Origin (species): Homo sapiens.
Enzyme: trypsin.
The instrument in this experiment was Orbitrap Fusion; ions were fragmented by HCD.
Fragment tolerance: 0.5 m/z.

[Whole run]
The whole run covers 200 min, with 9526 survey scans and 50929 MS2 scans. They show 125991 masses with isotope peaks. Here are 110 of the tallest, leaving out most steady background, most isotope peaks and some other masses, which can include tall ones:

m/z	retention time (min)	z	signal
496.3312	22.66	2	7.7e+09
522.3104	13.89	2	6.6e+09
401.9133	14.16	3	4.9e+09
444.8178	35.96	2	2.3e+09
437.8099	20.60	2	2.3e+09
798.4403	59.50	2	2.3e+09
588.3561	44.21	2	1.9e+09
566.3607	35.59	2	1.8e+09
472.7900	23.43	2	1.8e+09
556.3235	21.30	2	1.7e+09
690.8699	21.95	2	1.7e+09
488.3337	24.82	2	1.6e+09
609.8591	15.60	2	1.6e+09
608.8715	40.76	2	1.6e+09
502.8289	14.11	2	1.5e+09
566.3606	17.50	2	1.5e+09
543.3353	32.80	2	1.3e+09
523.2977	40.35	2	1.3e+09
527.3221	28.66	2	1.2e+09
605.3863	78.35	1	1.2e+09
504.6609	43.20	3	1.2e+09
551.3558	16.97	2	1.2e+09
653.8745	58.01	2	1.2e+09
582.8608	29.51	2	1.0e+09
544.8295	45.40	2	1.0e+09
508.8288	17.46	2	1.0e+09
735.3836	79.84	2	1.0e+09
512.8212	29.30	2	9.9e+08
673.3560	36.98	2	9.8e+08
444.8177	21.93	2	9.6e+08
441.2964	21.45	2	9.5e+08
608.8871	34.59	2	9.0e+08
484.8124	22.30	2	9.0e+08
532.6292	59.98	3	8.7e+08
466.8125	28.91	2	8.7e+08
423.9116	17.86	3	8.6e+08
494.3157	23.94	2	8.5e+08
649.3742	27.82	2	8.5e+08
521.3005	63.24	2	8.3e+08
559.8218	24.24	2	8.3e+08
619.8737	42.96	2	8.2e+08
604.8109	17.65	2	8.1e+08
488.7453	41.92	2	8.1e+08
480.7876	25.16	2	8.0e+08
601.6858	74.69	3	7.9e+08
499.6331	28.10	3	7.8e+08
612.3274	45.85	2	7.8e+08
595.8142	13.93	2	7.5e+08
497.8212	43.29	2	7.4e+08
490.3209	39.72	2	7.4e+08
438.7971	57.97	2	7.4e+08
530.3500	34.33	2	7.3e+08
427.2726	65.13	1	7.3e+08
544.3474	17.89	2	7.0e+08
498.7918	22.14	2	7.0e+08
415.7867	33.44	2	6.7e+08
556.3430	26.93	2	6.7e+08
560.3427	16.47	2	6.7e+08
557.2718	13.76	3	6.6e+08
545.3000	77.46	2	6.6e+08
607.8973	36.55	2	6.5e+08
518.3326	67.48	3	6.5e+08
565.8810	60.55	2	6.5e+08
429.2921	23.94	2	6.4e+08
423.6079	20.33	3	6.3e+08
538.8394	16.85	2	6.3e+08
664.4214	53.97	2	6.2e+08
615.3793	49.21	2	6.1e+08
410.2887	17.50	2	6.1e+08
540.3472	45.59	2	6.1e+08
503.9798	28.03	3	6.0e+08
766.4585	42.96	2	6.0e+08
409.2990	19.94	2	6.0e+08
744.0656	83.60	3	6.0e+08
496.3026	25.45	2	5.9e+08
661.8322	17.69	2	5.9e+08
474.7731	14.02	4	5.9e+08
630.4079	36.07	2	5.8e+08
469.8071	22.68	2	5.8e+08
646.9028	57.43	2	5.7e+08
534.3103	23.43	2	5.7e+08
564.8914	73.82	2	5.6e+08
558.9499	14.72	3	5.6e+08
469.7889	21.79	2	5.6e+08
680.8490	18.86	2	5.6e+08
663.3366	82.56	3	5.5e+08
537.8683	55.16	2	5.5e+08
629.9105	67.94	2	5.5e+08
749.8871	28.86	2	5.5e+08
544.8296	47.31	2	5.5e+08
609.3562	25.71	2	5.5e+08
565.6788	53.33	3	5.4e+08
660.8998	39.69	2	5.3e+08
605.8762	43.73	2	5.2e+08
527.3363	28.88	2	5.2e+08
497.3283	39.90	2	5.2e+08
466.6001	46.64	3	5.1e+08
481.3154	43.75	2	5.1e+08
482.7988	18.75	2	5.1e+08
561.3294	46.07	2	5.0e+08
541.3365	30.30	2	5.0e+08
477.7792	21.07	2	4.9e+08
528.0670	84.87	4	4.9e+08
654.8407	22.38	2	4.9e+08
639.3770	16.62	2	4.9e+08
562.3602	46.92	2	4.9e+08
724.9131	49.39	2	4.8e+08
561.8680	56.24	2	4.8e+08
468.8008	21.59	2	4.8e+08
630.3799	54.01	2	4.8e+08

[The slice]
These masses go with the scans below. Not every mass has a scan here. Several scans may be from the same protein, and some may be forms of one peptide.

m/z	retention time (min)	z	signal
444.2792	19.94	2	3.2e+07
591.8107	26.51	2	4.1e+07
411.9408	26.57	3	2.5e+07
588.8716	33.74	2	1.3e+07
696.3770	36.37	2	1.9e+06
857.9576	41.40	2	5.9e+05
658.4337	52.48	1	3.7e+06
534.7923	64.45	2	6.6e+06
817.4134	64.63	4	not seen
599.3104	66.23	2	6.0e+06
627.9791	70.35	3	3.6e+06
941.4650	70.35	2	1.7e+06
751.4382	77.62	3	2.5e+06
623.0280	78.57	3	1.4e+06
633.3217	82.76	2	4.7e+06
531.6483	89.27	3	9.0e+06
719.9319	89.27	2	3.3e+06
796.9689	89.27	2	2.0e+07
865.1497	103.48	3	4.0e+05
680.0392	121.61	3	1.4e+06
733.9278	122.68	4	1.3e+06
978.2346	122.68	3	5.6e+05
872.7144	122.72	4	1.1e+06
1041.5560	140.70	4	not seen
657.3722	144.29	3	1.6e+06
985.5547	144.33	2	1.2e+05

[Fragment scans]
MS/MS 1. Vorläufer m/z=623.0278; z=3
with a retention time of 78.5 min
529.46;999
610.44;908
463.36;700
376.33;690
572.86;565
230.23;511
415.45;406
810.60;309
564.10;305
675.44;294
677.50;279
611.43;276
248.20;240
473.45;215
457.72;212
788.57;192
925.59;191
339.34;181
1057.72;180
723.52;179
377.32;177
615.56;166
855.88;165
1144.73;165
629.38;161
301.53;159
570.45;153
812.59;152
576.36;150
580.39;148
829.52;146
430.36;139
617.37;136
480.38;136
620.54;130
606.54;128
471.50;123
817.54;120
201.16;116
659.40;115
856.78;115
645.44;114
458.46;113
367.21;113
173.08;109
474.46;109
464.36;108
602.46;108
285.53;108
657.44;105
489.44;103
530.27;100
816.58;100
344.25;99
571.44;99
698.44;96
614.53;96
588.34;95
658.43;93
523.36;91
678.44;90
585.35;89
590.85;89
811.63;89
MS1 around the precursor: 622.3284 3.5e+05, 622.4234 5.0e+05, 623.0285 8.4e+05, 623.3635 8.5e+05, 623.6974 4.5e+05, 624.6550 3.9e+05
Possible sequences:
* [TMT6plex]-RESLNIDSIFSK[TMT6plex], probability 0.99
Fragment annotation: 376.33 [y1], 463.36 [y2], 610.44 [y3], 723.52 [y4], 810.60 [y5], 925.59 [y6], 602.46 [b3], 829.52 [b5], 415.45 [b5²⁺], 1057.72 [b7], 529.46 [b7²⁺], 1144.73 [b8], 572.86 [b8²⁺], 629.38 [b9²⁺], 585.35 [b3-NH3], 698.44 [b4-NH3], 564.10 [b8-H2O²⁺], 620.54 [b9-H2O²⁺], 617.37 [precursor-H2O³⁺], 377.32 [y1 isotope], 464.36 [y2 isotope], 611.43 [y3 isotope], 811.63 [y5 isotope]

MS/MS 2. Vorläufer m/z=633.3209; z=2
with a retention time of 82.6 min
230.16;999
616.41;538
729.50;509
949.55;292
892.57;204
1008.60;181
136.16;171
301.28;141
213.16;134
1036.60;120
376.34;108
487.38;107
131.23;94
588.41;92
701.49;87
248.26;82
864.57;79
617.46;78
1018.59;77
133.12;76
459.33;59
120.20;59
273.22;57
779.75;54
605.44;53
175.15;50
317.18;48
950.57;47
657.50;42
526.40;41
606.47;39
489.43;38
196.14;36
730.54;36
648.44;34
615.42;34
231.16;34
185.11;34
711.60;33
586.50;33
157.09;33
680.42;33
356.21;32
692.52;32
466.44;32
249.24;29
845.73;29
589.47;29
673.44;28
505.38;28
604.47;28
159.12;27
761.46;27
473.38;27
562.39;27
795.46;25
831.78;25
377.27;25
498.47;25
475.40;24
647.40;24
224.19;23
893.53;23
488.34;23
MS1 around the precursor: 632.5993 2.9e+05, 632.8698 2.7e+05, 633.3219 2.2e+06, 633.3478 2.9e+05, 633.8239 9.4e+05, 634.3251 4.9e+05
Possible sequences:
* [TMT6plex]-AWELYGSPN, probability 0.99
Fragment annotation: 133.12 [y1], 230.16 [y2], 317.18 [y3], 301.28 [b1], 487.38 [b2], 616.41 [b3], 729.50 [b4], 892.57 [b5], 949.55 [b6], 1036.60 [b7], 213.16 [y2-NH3], 356.21 [y4-H2O], 761.46 [y7-H2O], 1018.59 [b7-H2O], 273.22 [a1], 459.33 [a2], 588.41 [a3], 701.49 [a4], 864.57 [a5], 1008.60 [a7], 136.16 [Imm-Y], 159.12 [Imm-W], 488.34 [b2 isotope], 617.46 [b3 isotope], 730.54 [b4 isotope], 893.53 [b5 isotope], 950.57 [b6 isotope]

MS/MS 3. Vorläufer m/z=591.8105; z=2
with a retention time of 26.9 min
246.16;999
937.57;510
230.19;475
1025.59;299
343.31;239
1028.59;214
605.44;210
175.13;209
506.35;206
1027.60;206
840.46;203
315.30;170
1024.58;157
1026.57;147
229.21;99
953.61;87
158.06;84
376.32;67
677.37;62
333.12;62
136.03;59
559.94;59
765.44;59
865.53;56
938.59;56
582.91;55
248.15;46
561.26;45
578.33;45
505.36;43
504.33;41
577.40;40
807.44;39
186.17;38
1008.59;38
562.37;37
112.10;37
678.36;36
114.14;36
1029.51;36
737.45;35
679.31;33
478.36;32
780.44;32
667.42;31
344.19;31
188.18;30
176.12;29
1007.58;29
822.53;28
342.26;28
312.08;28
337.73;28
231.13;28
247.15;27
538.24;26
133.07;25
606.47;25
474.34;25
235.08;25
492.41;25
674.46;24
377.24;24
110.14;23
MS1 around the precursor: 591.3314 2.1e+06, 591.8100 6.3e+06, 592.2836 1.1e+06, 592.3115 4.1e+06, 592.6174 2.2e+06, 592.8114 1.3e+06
Possible sequences:
* [TMT6plex]-IYVC[Carbamidomethyl]GDAR, probability 0.99
Fragment annotation: 175.13 [y1], 246.16 [y2], 578.33 [y5], 677.37 [y6], 840.46 [y7], 343.31 [b1], 506.35 [b2], 605.44 [b3], 765.44 [b4], 822.53 [b5], 937.57 [b6], 1008.59 [b7], 158.06 [y1-NH3], 229.21 [y2-NH3], 561.26 [y5-NH3], 315.30 [a1], 478.36 [a2], 577.40 [a3], 737.45 [a4], 582.91 [precursor-H2O²⁺], 136.03 [Imm-Y], 606.47 [b3 isotope], 938.59 [b6 isotope]

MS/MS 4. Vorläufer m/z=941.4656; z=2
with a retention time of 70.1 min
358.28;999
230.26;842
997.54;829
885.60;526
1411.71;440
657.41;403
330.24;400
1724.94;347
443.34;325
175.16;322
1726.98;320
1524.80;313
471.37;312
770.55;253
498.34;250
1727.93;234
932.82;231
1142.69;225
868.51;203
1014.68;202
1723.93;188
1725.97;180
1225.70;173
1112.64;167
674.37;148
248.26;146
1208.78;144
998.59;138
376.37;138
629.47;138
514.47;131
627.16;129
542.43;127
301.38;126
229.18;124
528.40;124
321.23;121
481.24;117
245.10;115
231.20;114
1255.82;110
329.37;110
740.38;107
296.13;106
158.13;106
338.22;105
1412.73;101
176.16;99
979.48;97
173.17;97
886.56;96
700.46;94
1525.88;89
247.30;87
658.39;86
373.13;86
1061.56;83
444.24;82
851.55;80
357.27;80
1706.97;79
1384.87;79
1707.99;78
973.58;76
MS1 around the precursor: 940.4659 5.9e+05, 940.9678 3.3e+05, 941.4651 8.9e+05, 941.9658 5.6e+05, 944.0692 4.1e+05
Possible sequences:
* [TMT6plex]-QIGEIDEQIEC[Carbamidomethyl]YR, probability 0.99
Fragment annotation: 175.16 [y1], 338.22 [y2], 498.34 [y3], 740.38 [y5], 868.51 [y6], 997.54 [y7], 1112.64 [y8], 1225.70 [y9], 1411.71 [y11], 1524.80 [y12], 358.28 [b1], 471.37 [b2], 528.40 [b3], 657.41 [b4], 770.55 [b5], 885.60 [b6], 1014.68 [b7], 1142.69 [b8], 1255.82 [b9], 1384.87 [b10], 158.13 [y1-NH3], 321.23 [y2-NH3], 481.24 [y3-NH3], 851.55 [y6-NH3], 979.48 [y7-H2O], 330.24 [a1], 443.34 [a2], 629.47 [a4], 932.82 [precursor-H2O²⁺], 658.39 [b4 isotope], 886.56 [b6 isotope], 998.59 [y7 isotope], 1412.73 [y11 isotope], 1525.88 [y12 isotope]

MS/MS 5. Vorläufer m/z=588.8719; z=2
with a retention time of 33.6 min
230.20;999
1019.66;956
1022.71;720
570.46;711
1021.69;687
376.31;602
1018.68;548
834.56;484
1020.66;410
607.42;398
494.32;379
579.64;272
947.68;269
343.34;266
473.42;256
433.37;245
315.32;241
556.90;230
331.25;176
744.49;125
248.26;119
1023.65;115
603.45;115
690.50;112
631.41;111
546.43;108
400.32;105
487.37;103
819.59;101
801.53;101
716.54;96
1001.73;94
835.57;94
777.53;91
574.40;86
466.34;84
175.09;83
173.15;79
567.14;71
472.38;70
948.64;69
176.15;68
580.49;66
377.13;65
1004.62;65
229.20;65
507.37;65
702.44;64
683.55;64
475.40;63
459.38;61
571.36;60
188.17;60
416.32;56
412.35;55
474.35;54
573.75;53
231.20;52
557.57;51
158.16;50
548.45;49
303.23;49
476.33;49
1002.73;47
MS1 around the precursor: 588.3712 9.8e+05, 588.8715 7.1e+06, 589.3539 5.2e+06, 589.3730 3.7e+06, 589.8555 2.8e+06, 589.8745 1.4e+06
Possible sequences:
* [TMT6plex]-LGSSGIGK[TMT6plex], probability 0.99
Fragment annotation: 376.31 [y1], 433.37 [y2], 546.43 [y3], 603.45 [y4], 690.50 [y5], 777.53 [y6], 834.56 [y7], 343.34 [b1], 400.32 [b2], 487.37 [b3], 574.40 [b4], 631.41 [b5], 744.49 [b6], 801.53 [b7], 416.32 [y2-NH3], 315.32 [a1], 459.38 [a3], 716.54 [a6], 377.13 [y1 isotope], 835.57 [y7 isotope]

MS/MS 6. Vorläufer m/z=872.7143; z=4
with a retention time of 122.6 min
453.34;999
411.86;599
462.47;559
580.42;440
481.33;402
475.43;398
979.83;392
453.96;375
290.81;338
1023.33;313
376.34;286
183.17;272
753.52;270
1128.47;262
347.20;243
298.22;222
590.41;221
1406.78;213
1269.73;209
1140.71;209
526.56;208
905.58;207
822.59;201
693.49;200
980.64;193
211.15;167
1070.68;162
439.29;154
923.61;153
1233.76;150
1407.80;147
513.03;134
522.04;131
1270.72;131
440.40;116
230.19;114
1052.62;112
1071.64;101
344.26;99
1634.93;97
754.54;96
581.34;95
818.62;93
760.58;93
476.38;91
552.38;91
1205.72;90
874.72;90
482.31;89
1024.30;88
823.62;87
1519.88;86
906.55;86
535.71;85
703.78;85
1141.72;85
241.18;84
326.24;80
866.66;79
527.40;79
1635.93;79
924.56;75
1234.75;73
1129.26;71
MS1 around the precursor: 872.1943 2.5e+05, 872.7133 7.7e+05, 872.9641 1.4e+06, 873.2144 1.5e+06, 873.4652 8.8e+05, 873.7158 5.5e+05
Possible sequences:
* [TMT6plex]-NHVLETFYPISPIIDLHEC[Carbamidomethyl]NIYDVK[TMT6plex], probability 0.99
Fragment annotation: 376.34 [y1], 475.43 [y2], 590.41 [y3], 753.52 [y4], 866.66 [y5], 980.64 [y6], 1140.71 [y7], 1269.73 [y8], 1406.78 [y9], 1519.88 [y10], 760.58 [y10²⁺], 1634.93 [y11], 874.72 [y12²⁺], 979.83 [y14²⁺], 1023.33 [y15²⁺], 1128.47 [y17²⁺], 344.26 [b1], 481.33 [b2], 241.18 [b2²⁺], 580.42 [b3], 290.81 [b3²⁺], 693.49 [b4], 347.20 [b4²⁺], 822.59 [b5], 411.86 [b5²⁺], 923.61 [b6], 462.47 [b6²⁺], 1070.68 [b7], 1233.76 [b8], 905.58 [b6-H2O], 1052.62 [b7-H2O], 453.34 [a2], 552.38 [a3], 1205.72 [a8], 476.38 [y2 isotope], 482.31 [b2 isotope], 581.34 [b3 isotope], 754.54 [y4 isotope], 823.62 [b5 isotope], 924.56 [b6 isotope], 1071.64 [b7 isotope], 1141.72 [y7 isotope], 1234.75 [b8 isotope], 1270.72 [y8 isotope], 1407.80 [y9 isotope], 1635.93 [y11 isotope]

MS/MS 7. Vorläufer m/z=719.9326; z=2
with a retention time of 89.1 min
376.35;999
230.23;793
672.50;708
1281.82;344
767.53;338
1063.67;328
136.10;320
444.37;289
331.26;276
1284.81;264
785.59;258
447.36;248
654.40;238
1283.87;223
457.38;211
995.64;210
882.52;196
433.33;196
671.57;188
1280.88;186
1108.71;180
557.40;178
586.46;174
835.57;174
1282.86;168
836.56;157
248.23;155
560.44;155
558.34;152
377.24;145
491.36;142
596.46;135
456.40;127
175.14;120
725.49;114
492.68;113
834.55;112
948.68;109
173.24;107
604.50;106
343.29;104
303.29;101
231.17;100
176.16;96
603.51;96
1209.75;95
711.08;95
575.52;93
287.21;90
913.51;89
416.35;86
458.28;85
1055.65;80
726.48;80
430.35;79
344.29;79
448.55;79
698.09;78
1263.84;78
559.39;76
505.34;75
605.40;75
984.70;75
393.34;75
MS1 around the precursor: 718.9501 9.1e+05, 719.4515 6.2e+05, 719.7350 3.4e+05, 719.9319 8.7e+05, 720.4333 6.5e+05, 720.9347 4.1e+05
Possible sequences:
* [TMT6plex]-TLLDLYDK[TMT6plex], probability 0.99
Fragment annotation: 376.35 [y1], 491.36 [y2], 654.40 [y3], 767.53 [y4], 882.52 [y5], 995.64 [y6], 1108.71 [y7], 331.26 [b1], 444.37 [b2], 557.40 [b3], 672.50 [b4], 785.59 [b5], 948.68 [b6], 1063.67 [b7], 303.29 [a1], 416.35 [a2], 711.08 [precursor-H2O²⁺], 136.10 [Imm-Y], 377.24 [y1 isotope]

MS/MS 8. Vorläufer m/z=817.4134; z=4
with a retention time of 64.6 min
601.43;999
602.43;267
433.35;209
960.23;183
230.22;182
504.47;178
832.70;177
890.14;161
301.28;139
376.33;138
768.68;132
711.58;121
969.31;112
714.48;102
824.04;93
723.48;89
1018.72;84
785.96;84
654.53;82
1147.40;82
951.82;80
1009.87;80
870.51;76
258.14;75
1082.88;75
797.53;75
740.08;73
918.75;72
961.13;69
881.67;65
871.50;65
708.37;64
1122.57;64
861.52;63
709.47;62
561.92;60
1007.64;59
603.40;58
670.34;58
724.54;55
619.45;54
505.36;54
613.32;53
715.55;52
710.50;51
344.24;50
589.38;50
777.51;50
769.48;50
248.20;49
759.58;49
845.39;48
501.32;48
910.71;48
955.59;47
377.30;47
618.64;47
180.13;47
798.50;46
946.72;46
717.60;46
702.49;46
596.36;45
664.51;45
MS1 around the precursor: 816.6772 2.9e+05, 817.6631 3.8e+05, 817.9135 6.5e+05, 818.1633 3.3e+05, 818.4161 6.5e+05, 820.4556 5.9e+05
Possible sequences:
* [TMT6plex]-GGPPGQFHDNAN[Deamidated]GGQNGTVQEIM[Oxidation]IPAGK[TMT6plex], probability 0.55
* [TMT6plex]-GGPPGQFHDNANGGQN[Deamidated]GTVQEIM[Oxidation]IPAGK[TMT6plex], probability 0.25
* [TMT6plex]-GGPPGQFHDN[Deamidated]ANGGQNGTVQEIM[Oxidation]IPAGK[TMT6plex], probability 0.05
Fragment annotation under the best match: 376.33 [y1], 433.35 [y2], 601.43 [y4], 301.28 [y4²⁺], 714.48 [y5], 861.52 [y6], 344.24 [b2], 723.48 [b6], 870.51 [b7], 1007.64 [b8], 1122.57 [b9], 561.92 [b9²⁺], 654.53 [b11²⁺], 768.68 [b14²⁺], 832.70 [b15²⁺], 890.14 [b16²⁺], 1018.72 [b19²⁺], 1147.40 [b21²⁺], 824.04 [b15-H2O²⁺], 960.23 [b18-H2O²⁺], 504.47 [y3 or b8²⁺], 969.31 [b18²⁺ or y26-H2O³⁺], 377.30 [y1 isotope], 602.43 [y4 isotope], 715.55 [y5 isotope]

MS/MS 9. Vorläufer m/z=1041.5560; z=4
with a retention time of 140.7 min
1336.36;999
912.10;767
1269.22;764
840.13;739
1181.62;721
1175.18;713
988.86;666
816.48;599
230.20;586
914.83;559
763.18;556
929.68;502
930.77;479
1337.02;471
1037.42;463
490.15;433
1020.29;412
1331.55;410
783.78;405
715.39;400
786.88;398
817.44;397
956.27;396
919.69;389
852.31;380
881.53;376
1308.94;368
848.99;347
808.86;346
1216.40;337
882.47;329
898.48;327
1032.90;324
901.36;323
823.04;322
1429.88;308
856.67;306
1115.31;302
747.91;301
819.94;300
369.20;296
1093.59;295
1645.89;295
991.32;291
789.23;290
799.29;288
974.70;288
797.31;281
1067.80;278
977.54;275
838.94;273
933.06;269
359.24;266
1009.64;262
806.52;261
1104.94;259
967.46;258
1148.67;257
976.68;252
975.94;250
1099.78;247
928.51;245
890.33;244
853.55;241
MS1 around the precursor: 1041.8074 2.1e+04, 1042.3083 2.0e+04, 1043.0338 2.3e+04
Possible sequences:
* [TMT6plex]-ESAWILQQEDTDRPSISSNRPWGLVSLLLPSAPNR at M+1, probability 0.85
Fragment annotation: 1067.80 [y10], 1337.02 [y13], 1181.62 [y22²⁺], 840.13 [y23³⁺], 912.10 [y25³⁺], 1216.40 [y32³⁺], 359.24 [b1], 816.48 [b5], 929.68 [b6], 1429.88 [b10], 1645.89 [b12], 1093.59 [b17²⁺], 369.20 [y3-NH3], 1032.90 [y19²⁺ or b25³⁺], 817.44 [b5 isotope]

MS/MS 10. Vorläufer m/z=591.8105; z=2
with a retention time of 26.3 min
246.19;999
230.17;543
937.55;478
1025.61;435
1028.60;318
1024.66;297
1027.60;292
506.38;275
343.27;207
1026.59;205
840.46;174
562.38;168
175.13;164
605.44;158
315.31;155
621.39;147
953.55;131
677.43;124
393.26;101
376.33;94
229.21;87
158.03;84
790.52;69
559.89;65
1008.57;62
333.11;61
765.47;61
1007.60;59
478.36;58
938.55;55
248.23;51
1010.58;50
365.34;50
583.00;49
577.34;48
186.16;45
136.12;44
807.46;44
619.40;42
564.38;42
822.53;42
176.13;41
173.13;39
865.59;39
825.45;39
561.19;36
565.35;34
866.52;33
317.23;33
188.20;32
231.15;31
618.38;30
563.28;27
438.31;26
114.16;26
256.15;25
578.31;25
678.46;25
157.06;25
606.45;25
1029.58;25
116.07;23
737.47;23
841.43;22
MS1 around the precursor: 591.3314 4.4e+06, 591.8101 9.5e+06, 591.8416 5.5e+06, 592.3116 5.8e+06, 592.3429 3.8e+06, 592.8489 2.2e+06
Same precursor as scan 3. Shared peaks include that scan's b4, b5, b6, b7, y1, y2, y6 and y7.
Possible sequences:
* [TMT6plex]-IYVC[Carbamidomethyl]GDAR, probability 0.99
Fragment annotation: 175.13 [y1], 246.19 [y2], 677.43 [y6], 840.46 [y7], 343.27 [b1], 506.38 [b2], 605.44 [b3], 765.47 [b4], 822.53 [b5], 937.55 [b6], 1008.57 [b7], 229.21 [y2-NH3], 561.19 [y5-NH3], 315.31 [a1], 478.36 [a2], 737.47 [a4], 583.00 [precursor-H2O²⁺], 136.12 [Imm-Y], 606.45 [b3 isotope], 678.46 [y6 isotope], 841.43 [y7 isotope], 938.55 [b6 isotope]

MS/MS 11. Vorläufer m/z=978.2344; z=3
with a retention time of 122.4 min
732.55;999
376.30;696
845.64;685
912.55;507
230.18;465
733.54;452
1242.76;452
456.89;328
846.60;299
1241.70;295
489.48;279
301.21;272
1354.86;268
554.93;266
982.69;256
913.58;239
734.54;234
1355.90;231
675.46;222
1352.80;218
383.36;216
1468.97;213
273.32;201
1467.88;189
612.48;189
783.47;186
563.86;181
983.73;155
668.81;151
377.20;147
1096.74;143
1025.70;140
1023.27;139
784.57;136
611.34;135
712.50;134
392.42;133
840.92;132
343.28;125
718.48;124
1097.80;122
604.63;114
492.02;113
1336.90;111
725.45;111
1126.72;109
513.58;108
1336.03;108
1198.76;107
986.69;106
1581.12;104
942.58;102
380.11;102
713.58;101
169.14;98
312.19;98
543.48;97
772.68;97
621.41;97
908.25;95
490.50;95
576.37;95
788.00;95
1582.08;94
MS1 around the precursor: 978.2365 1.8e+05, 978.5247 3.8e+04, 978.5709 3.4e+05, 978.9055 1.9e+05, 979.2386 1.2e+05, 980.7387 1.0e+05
Possible sequences:
* [TMT6plex]-APVNTAELTDLLIQQNHIGSVIK[TMT6plex], probability 0.99
Fragment annotation: 376.30 [y1], 489.48 [y2], 675.46 [y4], 732.55 [y5], 845.64 [y6], 982.69 [y7], 492.02 [y7²⁺], 1096.74 [y8], 1352.80 [y10], 301.21 [b1], 611.34 [b4], 712.50 [b5], 783.47 [b6], 392.42 [b6²⁺], 912.55 [b7], 456.89 [b7²⁺], 1025.70 [b8], 1126.72 [b9], 1241.70 [b10], 1354.86 [b11], 1467.88 [b12], 273.32 [a1], 377.20 [y1 isotope], 490.50 [y2 isotope], 913.58 [b7 isotope], 983.73 [y7 isotope], 1097.80 [y8 isotope], 1355.90 [b11 isotope], 1468.97 [b12 isotope]

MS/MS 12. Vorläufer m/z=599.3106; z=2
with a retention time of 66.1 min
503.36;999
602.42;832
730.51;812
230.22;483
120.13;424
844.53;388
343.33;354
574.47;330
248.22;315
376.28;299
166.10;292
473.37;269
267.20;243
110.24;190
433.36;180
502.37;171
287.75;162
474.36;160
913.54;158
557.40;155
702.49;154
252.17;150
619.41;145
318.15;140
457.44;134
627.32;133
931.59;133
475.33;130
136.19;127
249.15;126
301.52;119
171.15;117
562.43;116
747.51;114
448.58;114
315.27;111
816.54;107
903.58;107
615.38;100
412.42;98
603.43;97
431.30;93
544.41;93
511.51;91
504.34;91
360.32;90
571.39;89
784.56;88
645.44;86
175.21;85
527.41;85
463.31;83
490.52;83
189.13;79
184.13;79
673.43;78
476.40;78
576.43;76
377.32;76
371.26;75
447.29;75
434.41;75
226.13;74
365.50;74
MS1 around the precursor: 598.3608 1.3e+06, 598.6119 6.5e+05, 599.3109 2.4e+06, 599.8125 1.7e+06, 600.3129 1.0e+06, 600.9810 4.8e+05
Possible sequences:
* [TMT6plex]-IC[Carbamidomethyl]VQNSTF, probability 0.99
Fragment annotation: 166.10 [y1], 267.20 [y2], 343.33 [b1], 503.36 [b2], 602.42 [b3], 730.51 [b4], 844.53 [b5], 931.59 [b6], 913.54 [b6-H2O], 315.27 [a1], 574.47 [a3], 702.49 [a4], 816.54 [a5], 903.58 [a6], 120.13 [Imm-F], 504.34 [b2 isotope], 603.43 [b3 isotope]

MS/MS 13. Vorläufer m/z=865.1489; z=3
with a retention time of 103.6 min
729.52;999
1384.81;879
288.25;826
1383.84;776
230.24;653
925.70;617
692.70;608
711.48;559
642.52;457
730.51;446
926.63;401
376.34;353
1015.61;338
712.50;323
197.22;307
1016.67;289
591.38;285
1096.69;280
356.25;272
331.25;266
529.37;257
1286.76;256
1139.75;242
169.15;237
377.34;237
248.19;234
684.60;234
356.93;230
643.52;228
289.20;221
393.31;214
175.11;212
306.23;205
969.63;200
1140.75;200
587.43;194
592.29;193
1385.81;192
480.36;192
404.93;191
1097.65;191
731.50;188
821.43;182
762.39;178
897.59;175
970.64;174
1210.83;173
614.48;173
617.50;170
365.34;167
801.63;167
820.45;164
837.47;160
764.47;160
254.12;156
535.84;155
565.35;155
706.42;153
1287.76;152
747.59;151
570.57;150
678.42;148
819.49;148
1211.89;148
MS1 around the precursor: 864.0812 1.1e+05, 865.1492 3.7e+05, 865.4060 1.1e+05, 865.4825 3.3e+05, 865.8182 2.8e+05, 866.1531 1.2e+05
Possible sequences:
* [TMT6plex]-TPTISPVITAPPSSPVLDTSDIR, probability 0.99
Fragment annotation: 175.11 [y1], 288.25 [y2], 591.38 [y5], 706.42 [y6], 819.49 [y7], 1015.61 [y9], 1286.76 [y12], 1383.84 [y13], 692.70 [y13²⁺], 331.25 [b1], 529.37 [b3], 642.52 [b4], 729.52 [b5], 925.70 [b7], 1139.75 [b9], 570.57 [b9²⁺], 1210.83 [b10], 711.48 [b5-H2O], 614.48 [a4], 897.59 [a7], 643.52 [b4 isotope], 712.50 [b5-H2O isotope], 730.51 [b5 isotope], 926.63 [b7 isotope], 1140.75 [b9 isotope], 1211.89 [b10 isotope], 1287.76 [y12 isotope]

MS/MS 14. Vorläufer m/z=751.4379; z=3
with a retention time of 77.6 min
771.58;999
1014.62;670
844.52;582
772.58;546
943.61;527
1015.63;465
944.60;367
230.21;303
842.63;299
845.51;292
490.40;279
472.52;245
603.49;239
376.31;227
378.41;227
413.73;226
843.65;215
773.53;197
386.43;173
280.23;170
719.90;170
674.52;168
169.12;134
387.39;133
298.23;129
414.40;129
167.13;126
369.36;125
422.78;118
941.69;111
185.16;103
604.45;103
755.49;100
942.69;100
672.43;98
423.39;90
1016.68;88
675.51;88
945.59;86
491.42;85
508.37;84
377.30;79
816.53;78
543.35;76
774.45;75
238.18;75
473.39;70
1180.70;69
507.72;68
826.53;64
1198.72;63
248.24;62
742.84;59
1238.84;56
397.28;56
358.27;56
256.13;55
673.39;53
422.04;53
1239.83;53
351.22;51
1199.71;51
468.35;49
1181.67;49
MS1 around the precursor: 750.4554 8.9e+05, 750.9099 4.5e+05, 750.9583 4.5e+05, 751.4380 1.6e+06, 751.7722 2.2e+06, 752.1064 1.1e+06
Possible sequences:
* [TMT6plex]-QGQETAVAPSLVAPALNK[TMT6plex], probability 0.99
Fragment annotation: 376.31 [y1], 490.40 [y2], 603.49 [y3], 674.52 [y4], 771.58 [y5], 386.43 [y5²⁺], 842.63 [y6], 422.04 [y6²⁺], 941.69 [y7], 1238.84 [y10], 358.27 [b1], 543.35 [b3], 672.43 [b4], 844.52 [b6], 422.78 [b6²⁺], 943.61 [b7], 1014.62 [b8], 1198.72 [b10], 397.28 [b2-H2O], 755.49 [b5-H2O], 826.53 [b6-H2O], 1180.70 [b10-H2O], 472.52 [b7²⁺ or y2-H2O], 377.30 [y1 isotope], 491.42 [y2 isotope], 604.45 [y3 isotope], 673.39 [b4 isotope], 675.51 [y4 isotope], 772.58 [y5 isotope], 845.51 [b6 isotope], 944.60 [b7 isotope], 1015.63 [b8 isotope], 1199.71 [b10 isotope], 1239.83 [y10 isotope]

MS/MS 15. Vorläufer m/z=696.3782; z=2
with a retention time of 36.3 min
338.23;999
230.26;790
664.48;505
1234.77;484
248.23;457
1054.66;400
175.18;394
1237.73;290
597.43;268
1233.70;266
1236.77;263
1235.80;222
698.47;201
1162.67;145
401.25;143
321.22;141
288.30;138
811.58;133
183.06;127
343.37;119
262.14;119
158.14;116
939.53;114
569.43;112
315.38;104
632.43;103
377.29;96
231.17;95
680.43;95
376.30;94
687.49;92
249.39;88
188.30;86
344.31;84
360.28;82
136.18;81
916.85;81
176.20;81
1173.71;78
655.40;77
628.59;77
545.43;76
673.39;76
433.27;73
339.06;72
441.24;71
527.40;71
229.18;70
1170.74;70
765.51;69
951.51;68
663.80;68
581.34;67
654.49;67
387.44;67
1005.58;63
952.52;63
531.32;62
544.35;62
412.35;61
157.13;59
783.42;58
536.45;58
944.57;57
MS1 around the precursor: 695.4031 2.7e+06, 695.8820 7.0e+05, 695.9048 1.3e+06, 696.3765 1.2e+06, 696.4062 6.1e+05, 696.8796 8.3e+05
Possible sequences:
* [TMT6plex]-GGGPVTLQDYR, probability 0.99
Fragment annotation: 175.18 [y1], 338.23 [y2], 581.34 [y4], 344.31 [b2], 401.25 [b3], 597.43 [b5], 698.47 [b6], 811.58 [b7], 939.53 [b8], 1054.66 [b9], 157.13 [y1-H2O], 158.14 [y1-NH3], 321.22 [y2-NH3], 544.35 [y10-H2O²⁺], 680.43 [b6-H2O], 569.43 [a5], 687.49 [precursor-H2O²⁺], 136.18 [Imm-Y]

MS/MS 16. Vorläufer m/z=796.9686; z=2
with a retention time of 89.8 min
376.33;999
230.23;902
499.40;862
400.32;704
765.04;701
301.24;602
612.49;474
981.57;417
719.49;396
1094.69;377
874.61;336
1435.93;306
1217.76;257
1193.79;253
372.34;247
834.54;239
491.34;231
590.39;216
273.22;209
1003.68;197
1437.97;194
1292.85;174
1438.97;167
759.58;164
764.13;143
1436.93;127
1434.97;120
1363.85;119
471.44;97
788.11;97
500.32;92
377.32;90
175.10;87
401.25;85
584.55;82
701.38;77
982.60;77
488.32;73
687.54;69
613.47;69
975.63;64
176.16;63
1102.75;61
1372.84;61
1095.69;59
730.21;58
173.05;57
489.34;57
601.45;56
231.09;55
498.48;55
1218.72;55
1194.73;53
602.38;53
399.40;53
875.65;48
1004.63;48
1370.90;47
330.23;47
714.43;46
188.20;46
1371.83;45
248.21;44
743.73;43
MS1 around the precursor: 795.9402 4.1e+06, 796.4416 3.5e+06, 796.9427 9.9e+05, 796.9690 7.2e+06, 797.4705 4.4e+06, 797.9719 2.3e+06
Possible sequences:
* [TMT6plex]-AVVLFDEVDK[TMT6plex], probability 0.99
Fragment annotation: 376.33 [y1], 491.34 [y2], 590.39 [y3], 719.49 [y4], 834.54 [y5], 981.57 [y6], 1094.69 [y7], 1193.79 [y8], 1292.85 [y9], 301.24 [b1], 400.32 [b2], 499.40 [b3], 612.49 [b4], 759.58 [b5], 874.61 [b6], 1003.68 [b7], 1102.75 [b8], 1217.76 [b9], 701.38 [y4-H2O], 273.22 [a1], 372.34 [a2], 471.44 [a3], 584.55 [a4], 975.63 [a7], 788.11 [precursor-H2O²⁺], 377.32 [y1 isotope], 401.25 [b2 isotope], 500.32 [b3 isotope], 613.47 [b4 isotope], 875.65 [b6 isotope], 982.60 [y6 isotope], 1004.63 [b7 isotope], 1095.69 [y7 isotope], 1194.73 [y8 isotope], 1218.72 [b9 isotope]

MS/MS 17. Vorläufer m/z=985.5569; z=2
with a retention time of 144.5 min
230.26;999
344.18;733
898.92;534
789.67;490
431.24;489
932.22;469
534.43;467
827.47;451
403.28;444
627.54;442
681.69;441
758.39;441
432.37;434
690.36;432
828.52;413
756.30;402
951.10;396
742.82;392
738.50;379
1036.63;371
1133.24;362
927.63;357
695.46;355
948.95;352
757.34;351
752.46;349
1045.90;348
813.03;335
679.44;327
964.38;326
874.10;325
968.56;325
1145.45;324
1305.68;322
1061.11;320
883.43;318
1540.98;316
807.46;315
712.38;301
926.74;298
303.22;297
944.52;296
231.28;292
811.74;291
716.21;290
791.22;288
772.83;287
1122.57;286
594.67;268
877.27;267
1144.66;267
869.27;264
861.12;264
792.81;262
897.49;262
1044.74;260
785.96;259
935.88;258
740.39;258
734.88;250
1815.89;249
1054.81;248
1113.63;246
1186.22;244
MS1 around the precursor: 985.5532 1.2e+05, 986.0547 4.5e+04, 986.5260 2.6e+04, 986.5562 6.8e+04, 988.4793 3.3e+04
Possible sequences:
* [TMT6plex]-NSPVEAVFSYLTGK[TMT6plex], probability 0.99
Fragment annotation: 534.43 [y3], 897.49 [y6], 1044.74 [y7], 344.18 [b1], 431.24 [b2], 627.54 [b4], 756.30 [b5], 827.47 [b6], 926.74 [b7], 738.50 [b5-H2O], 1305.68 [b10-H2O], 403.28 [a2]

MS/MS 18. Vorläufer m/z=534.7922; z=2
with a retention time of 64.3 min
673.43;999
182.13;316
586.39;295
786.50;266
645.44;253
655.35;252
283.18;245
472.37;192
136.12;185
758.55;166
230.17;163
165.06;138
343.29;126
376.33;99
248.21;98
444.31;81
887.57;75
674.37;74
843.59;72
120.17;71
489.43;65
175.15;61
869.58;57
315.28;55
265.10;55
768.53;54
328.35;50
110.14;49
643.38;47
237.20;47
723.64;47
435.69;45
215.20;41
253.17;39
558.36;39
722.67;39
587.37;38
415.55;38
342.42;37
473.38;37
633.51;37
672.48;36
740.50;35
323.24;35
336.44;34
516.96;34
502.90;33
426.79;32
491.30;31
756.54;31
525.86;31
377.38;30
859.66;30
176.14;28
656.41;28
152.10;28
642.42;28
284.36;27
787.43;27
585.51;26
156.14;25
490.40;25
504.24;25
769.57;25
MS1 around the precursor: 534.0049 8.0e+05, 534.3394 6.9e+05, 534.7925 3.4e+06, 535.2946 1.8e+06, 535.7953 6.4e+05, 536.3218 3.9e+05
Possible sequences:
* [TMT6plex]-IENSLTY, probability 0.99
Fragment annotation: 182.13 [y1], 283.18 [y2], 343.29 [b1], 472.37 [b2], 586.39 [b3], 673.43 [b4], 786.50 [b5], 887.57 [b6], 165.06 [y1-NH3], 655.35 [b4-H2O], 768.53 [b5-H2O], 869.58 [b6-H2O], 315.28 [a1], 444.31 [a2], 558.36 [a3], 645.44 [a4], 758.55 [a5], 136.12 [Imm-Y], 473.38 [b2 isotope], 587.37 [b3 isotope], 674.37 [b4 isotope], 787.43 [b5 isotope]

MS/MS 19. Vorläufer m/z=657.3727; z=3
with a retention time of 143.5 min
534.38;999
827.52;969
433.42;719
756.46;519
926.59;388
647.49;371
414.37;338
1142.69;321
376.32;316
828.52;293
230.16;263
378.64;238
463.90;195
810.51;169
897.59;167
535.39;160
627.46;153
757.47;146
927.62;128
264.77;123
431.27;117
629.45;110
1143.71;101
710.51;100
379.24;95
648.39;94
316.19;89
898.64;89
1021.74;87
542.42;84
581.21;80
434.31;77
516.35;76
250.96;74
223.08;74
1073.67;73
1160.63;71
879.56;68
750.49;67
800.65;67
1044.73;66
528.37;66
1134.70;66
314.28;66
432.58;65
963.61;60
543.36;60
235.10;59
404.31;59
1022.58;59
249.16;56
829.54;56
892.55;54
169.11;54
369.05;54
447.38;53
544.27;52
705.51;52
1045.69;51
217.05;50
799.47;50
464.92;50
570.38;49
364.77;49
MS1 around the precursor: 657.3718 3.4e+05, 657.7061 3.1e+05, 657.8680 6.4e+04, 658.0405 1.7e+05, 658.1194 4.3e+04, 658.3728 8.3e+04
Same neutral mass as scan 17, at another charge. Recurring here: scan 17's b2, b4, b5, b6, b7, y3, y6 and y7.
Possible sequences:
* [TMT6plex]-NSPVEAVFSYLTGK[TMT6plex], probability 0.99
Fragment annotation: 376.32 [y1], 433.42 [y2], 534.38 [y3], 647.49 [y4], 810.51 [y5], 897.59 [y6], 1044.73 [y7], 431.27 [b2], 528.37 [b3], 264.77 [b3²⁺], 627.46 [b4], 756.46 [b5], 827.52 [b6], 926.59 [b7], 463.90 [b7²⁺], 1073.67 [b8], 1160.63 [b9], 516.35 [y3-H2O], 629.45 [y4-H2O], 879.56 [y6-H2O], 1142.69 [b9-H2O], 316.19 [a1], 799.47 [a6], 414.37 [b6²⁺ or b2-NH3], 434.31 [y2 isotope], 535.39 [y3 isotope], 648.39 [y4 isotope], 757.47 [b5 isotope], 828.52 [b6 isotope], 898.64 [y6 isotope], 927.62 [b7 isotope], 1045.69 [y7 isotope]

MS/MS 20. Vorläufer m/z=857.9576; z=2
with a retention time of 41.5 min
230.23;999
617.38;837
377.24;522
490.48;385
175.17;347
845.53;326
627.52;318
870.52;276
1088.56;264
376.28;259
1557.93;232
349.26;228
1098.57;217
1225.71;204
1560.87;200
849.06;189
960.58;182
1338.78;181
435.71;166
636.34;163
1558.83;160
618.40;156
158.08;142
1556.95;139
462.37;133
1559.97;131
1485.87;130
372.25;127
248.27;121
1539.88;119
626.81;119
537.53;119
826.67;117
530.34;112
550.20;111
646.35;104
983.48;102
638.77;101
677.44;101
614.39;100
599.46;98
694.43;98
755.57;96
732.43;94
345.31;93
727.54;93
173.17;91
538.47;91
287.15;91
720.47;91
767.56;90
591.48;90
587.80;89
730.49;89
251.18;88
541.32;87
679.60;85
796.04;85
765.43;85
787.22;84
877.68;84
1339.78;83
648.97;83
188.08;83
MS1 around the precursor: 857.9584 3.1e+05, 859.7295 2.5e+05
Possible sequences:
* [TMT6plex]-FLHQDIDSGQGIR, probability 0.99
Fragment annotation: 175.17 [y1], 345.31 [y3], 530.34 [y5], 617.38 [y6], 732.43 [y7], 845.53 [y8], 960.58 [y9], 1088.56 [y10], 1338.78 [y12], 377.24 [b1], 490.48 [b2], 627.52 [b3], 755.57 [b4], 870.52 [b5], 983.48 [b6], 1098.57 [b7], 158.08 [y1-NH3], 349.26 [a1], 462.37 [a2], 599.46 [a3], 727.54 [a4], 1225.71 [y11 or b9-NH3], 849.06 [precursor-H2O²⁺], 618.40 [y6 isotope], 1339.78 [y12 isotope]

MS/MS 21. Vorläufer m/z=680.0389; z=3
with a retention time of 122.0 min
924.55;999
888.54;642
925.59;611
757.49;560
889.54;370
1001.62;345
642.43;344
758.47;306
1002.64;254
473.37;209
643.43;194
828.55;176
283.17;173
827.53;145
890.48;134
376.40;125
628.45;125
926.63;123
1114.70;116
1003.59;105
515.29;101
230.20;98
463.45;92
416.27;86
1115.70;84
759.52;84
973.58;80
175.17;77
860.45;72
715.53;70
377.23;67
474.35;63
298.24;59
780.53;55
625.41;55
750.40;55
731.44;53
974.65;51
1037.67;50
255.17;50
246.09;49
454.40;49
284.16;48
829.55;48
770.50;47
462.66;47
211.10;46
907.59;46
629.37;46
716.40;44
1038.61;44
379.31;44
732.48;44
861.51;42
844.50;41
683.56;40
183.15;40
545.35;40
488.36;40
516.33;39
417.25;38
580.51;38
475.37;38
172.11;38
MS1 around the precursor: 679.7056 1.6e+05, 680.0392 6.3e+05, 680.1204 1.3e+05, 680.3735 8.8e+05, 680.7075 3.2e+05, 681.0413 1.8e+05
Possible sequences:
* [TMT6plex]-PGMLEMLLPGQPEAVAR, probability 0.99
Fragment annotation: 175.17 [y1], 416.27 [y4], 545.35 [y5], 642.43 [y6], 770.50 [y7], 827.53 [y8], 924.55 [y9], 1037.67 [y10], 515.29 [b3], 628.45 [b4], 757.49 [b5], 888.54 [b6], 1001.62 [b7], 1114.70 [b8], 625.41 [y6-NH3], 973.58 [a7], 516.33 [b3 isotope], 629.37 [b4 isotope], 758.47 [b5 isotope], 889.54 [b6 isotope], 925.59 [y9 isotope], 1002.64 [b7 isotope], 1115.70 [b8 isotope]

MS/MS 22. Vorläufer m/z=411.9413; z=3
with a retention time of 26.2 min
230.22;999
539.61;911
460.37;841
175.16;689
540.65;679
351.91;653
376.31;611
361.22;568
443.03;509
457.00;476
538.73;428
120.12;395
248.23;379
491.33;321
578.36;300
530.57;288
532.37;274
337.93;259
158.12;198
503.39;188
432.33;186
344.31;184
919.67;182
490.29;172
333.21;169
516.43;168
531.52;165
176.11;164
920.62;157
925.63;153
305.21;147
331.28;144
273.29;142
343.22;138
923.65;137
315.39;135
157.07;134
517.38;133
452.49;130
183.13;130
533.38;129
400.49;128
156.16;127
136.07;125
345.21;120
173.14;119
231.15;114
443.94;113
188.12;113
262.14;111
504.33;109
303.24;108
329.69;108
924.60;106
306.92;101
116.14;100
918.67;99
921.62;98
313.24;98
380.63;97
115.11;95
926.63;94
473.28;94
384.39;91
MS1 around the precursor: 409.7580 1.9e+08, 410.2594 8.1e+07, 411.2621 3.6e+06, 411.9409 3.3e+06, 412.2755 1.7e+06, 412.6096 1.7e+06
Possible sequences: unknown

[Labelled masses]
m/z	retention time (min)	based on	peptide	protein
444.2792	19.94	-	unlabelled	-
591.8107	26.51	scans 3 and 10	[TMT6plex]-IYVC[Carbamidomethyl]GDAR	POR
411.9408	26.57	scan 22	unlabelled	-
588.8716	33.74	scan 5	[TMT6plex]-LGSSGIGK[TMT6plex]	CLPB
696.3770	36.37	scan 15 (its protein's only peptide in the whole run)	[TMT6plex]-GGGPVTLQDYR	ZFYVE19 (rests on one peptide)
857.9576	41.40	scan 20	[TMT6plex]-FLHQDIDSGQGIR	IGF2R
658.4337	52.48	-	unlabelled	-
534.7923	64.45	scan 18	[TMT6plex]-IENSLTY	ELMOD2
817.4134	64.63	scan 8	[TMT6plex]-GGPPGQFHDNAN[Deamidated]GGQNGTVQEIM[Oxidation]IPAGK[TMT6plex] (site uncertain)	KHSRP
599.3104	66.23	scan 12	[TMT6plex]-IC[Carbamidomethyl]VQNSTF	MRPL37
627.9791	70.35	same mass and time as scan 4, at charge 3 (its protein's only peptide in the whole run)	[TMT6plex]-QIGEIDEQIEC[Carbamidomethyl]YR	ZNF830 (rests on one peptide)
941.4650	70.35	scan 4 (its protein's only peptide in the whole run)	[TMT6plex]-QIGEIDEQIEC[Carbamidomethyl]YR	ZNF830 (rests on one peptide)
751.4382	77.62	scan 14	[TMT6plex]-QGQETAVAPSLVAPALNK[TMT6plex]	MAPRE1
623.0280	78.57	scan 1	[TMT6plex]-RESLNIDSIFSK[TMT6plex]	USP54
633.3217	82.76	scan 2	[TMT6plex]-AWELYGSPN	GSS
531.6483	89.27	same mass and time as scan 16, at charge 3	[TMT6plex]-AVVLFDEVDK[TMT6plex]	CLPB
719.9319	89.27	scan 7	[TMT6plex]-TLLDLYDK[TMT6plex]	CASK
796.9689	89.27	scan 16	[TMT6plex]-AVVLFDEVDK[TMT6plex]	CLPB
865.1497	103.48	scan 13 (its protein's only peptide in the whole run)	[TMT6plex]-TPTISPVITAPPSSPVLDTSDIR	BICD1 (rests on one peptide)
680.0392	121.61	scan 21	[TMT6plex]-PGMLEMLLPGQPEAVAR	GSS
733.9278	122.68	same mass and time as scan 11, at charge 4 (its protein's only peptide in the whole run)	[TMT6plex]-APVNTAELTDLLIQQNHIGSVIK[TMT6plex]	BCCIP (rests on one peptide)
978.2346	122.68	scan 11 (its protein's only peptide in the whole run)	[TMT6plex]-APVNTAELTDLLIQQNHIGSVIK[TMT6plex]	BCCIP (rests on one peptide)
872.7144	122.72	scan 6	[TMT6plex]-NHVLETFYPISPIIDLHEC[Carbamidomethyl]NIYDVK[TMT6plex]	MRPL37
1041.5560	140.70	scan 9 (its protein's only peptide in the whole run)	[TMT6plex]-ESAWILQQEDTDRPSISSNRPWGLVSLLLPSAPNR at M+1	MTPAP (rests on one peptide)
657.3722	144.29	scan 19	[TMT6plex]-NSPVEAVFSYLTGK[TMT6plex]	NUP98
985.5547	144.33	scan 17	[TMT6plex]-NSPVEAVFSYLTGK[TMT6plex]	NUP98

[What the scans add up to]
- Scans 2 and 21: 2 peptides of Glutathione synthetase (GSS, P48637). These scans cover residues 195-203 and 314-330 of its 474 residues.
- Scans 5 and 16: 2 peptides of Mitochondrial disaggregase (CLPB, Q9H078). These scans cover residues 380-387 and 449-458 of its 707 residues.
- Scans 6 and 12: 2 peptides of Large ribosomal subunit protein mL37 (MRPL37, Q9BZE1). These scans cover residues 202-209 and 250-274 of its 423 residues.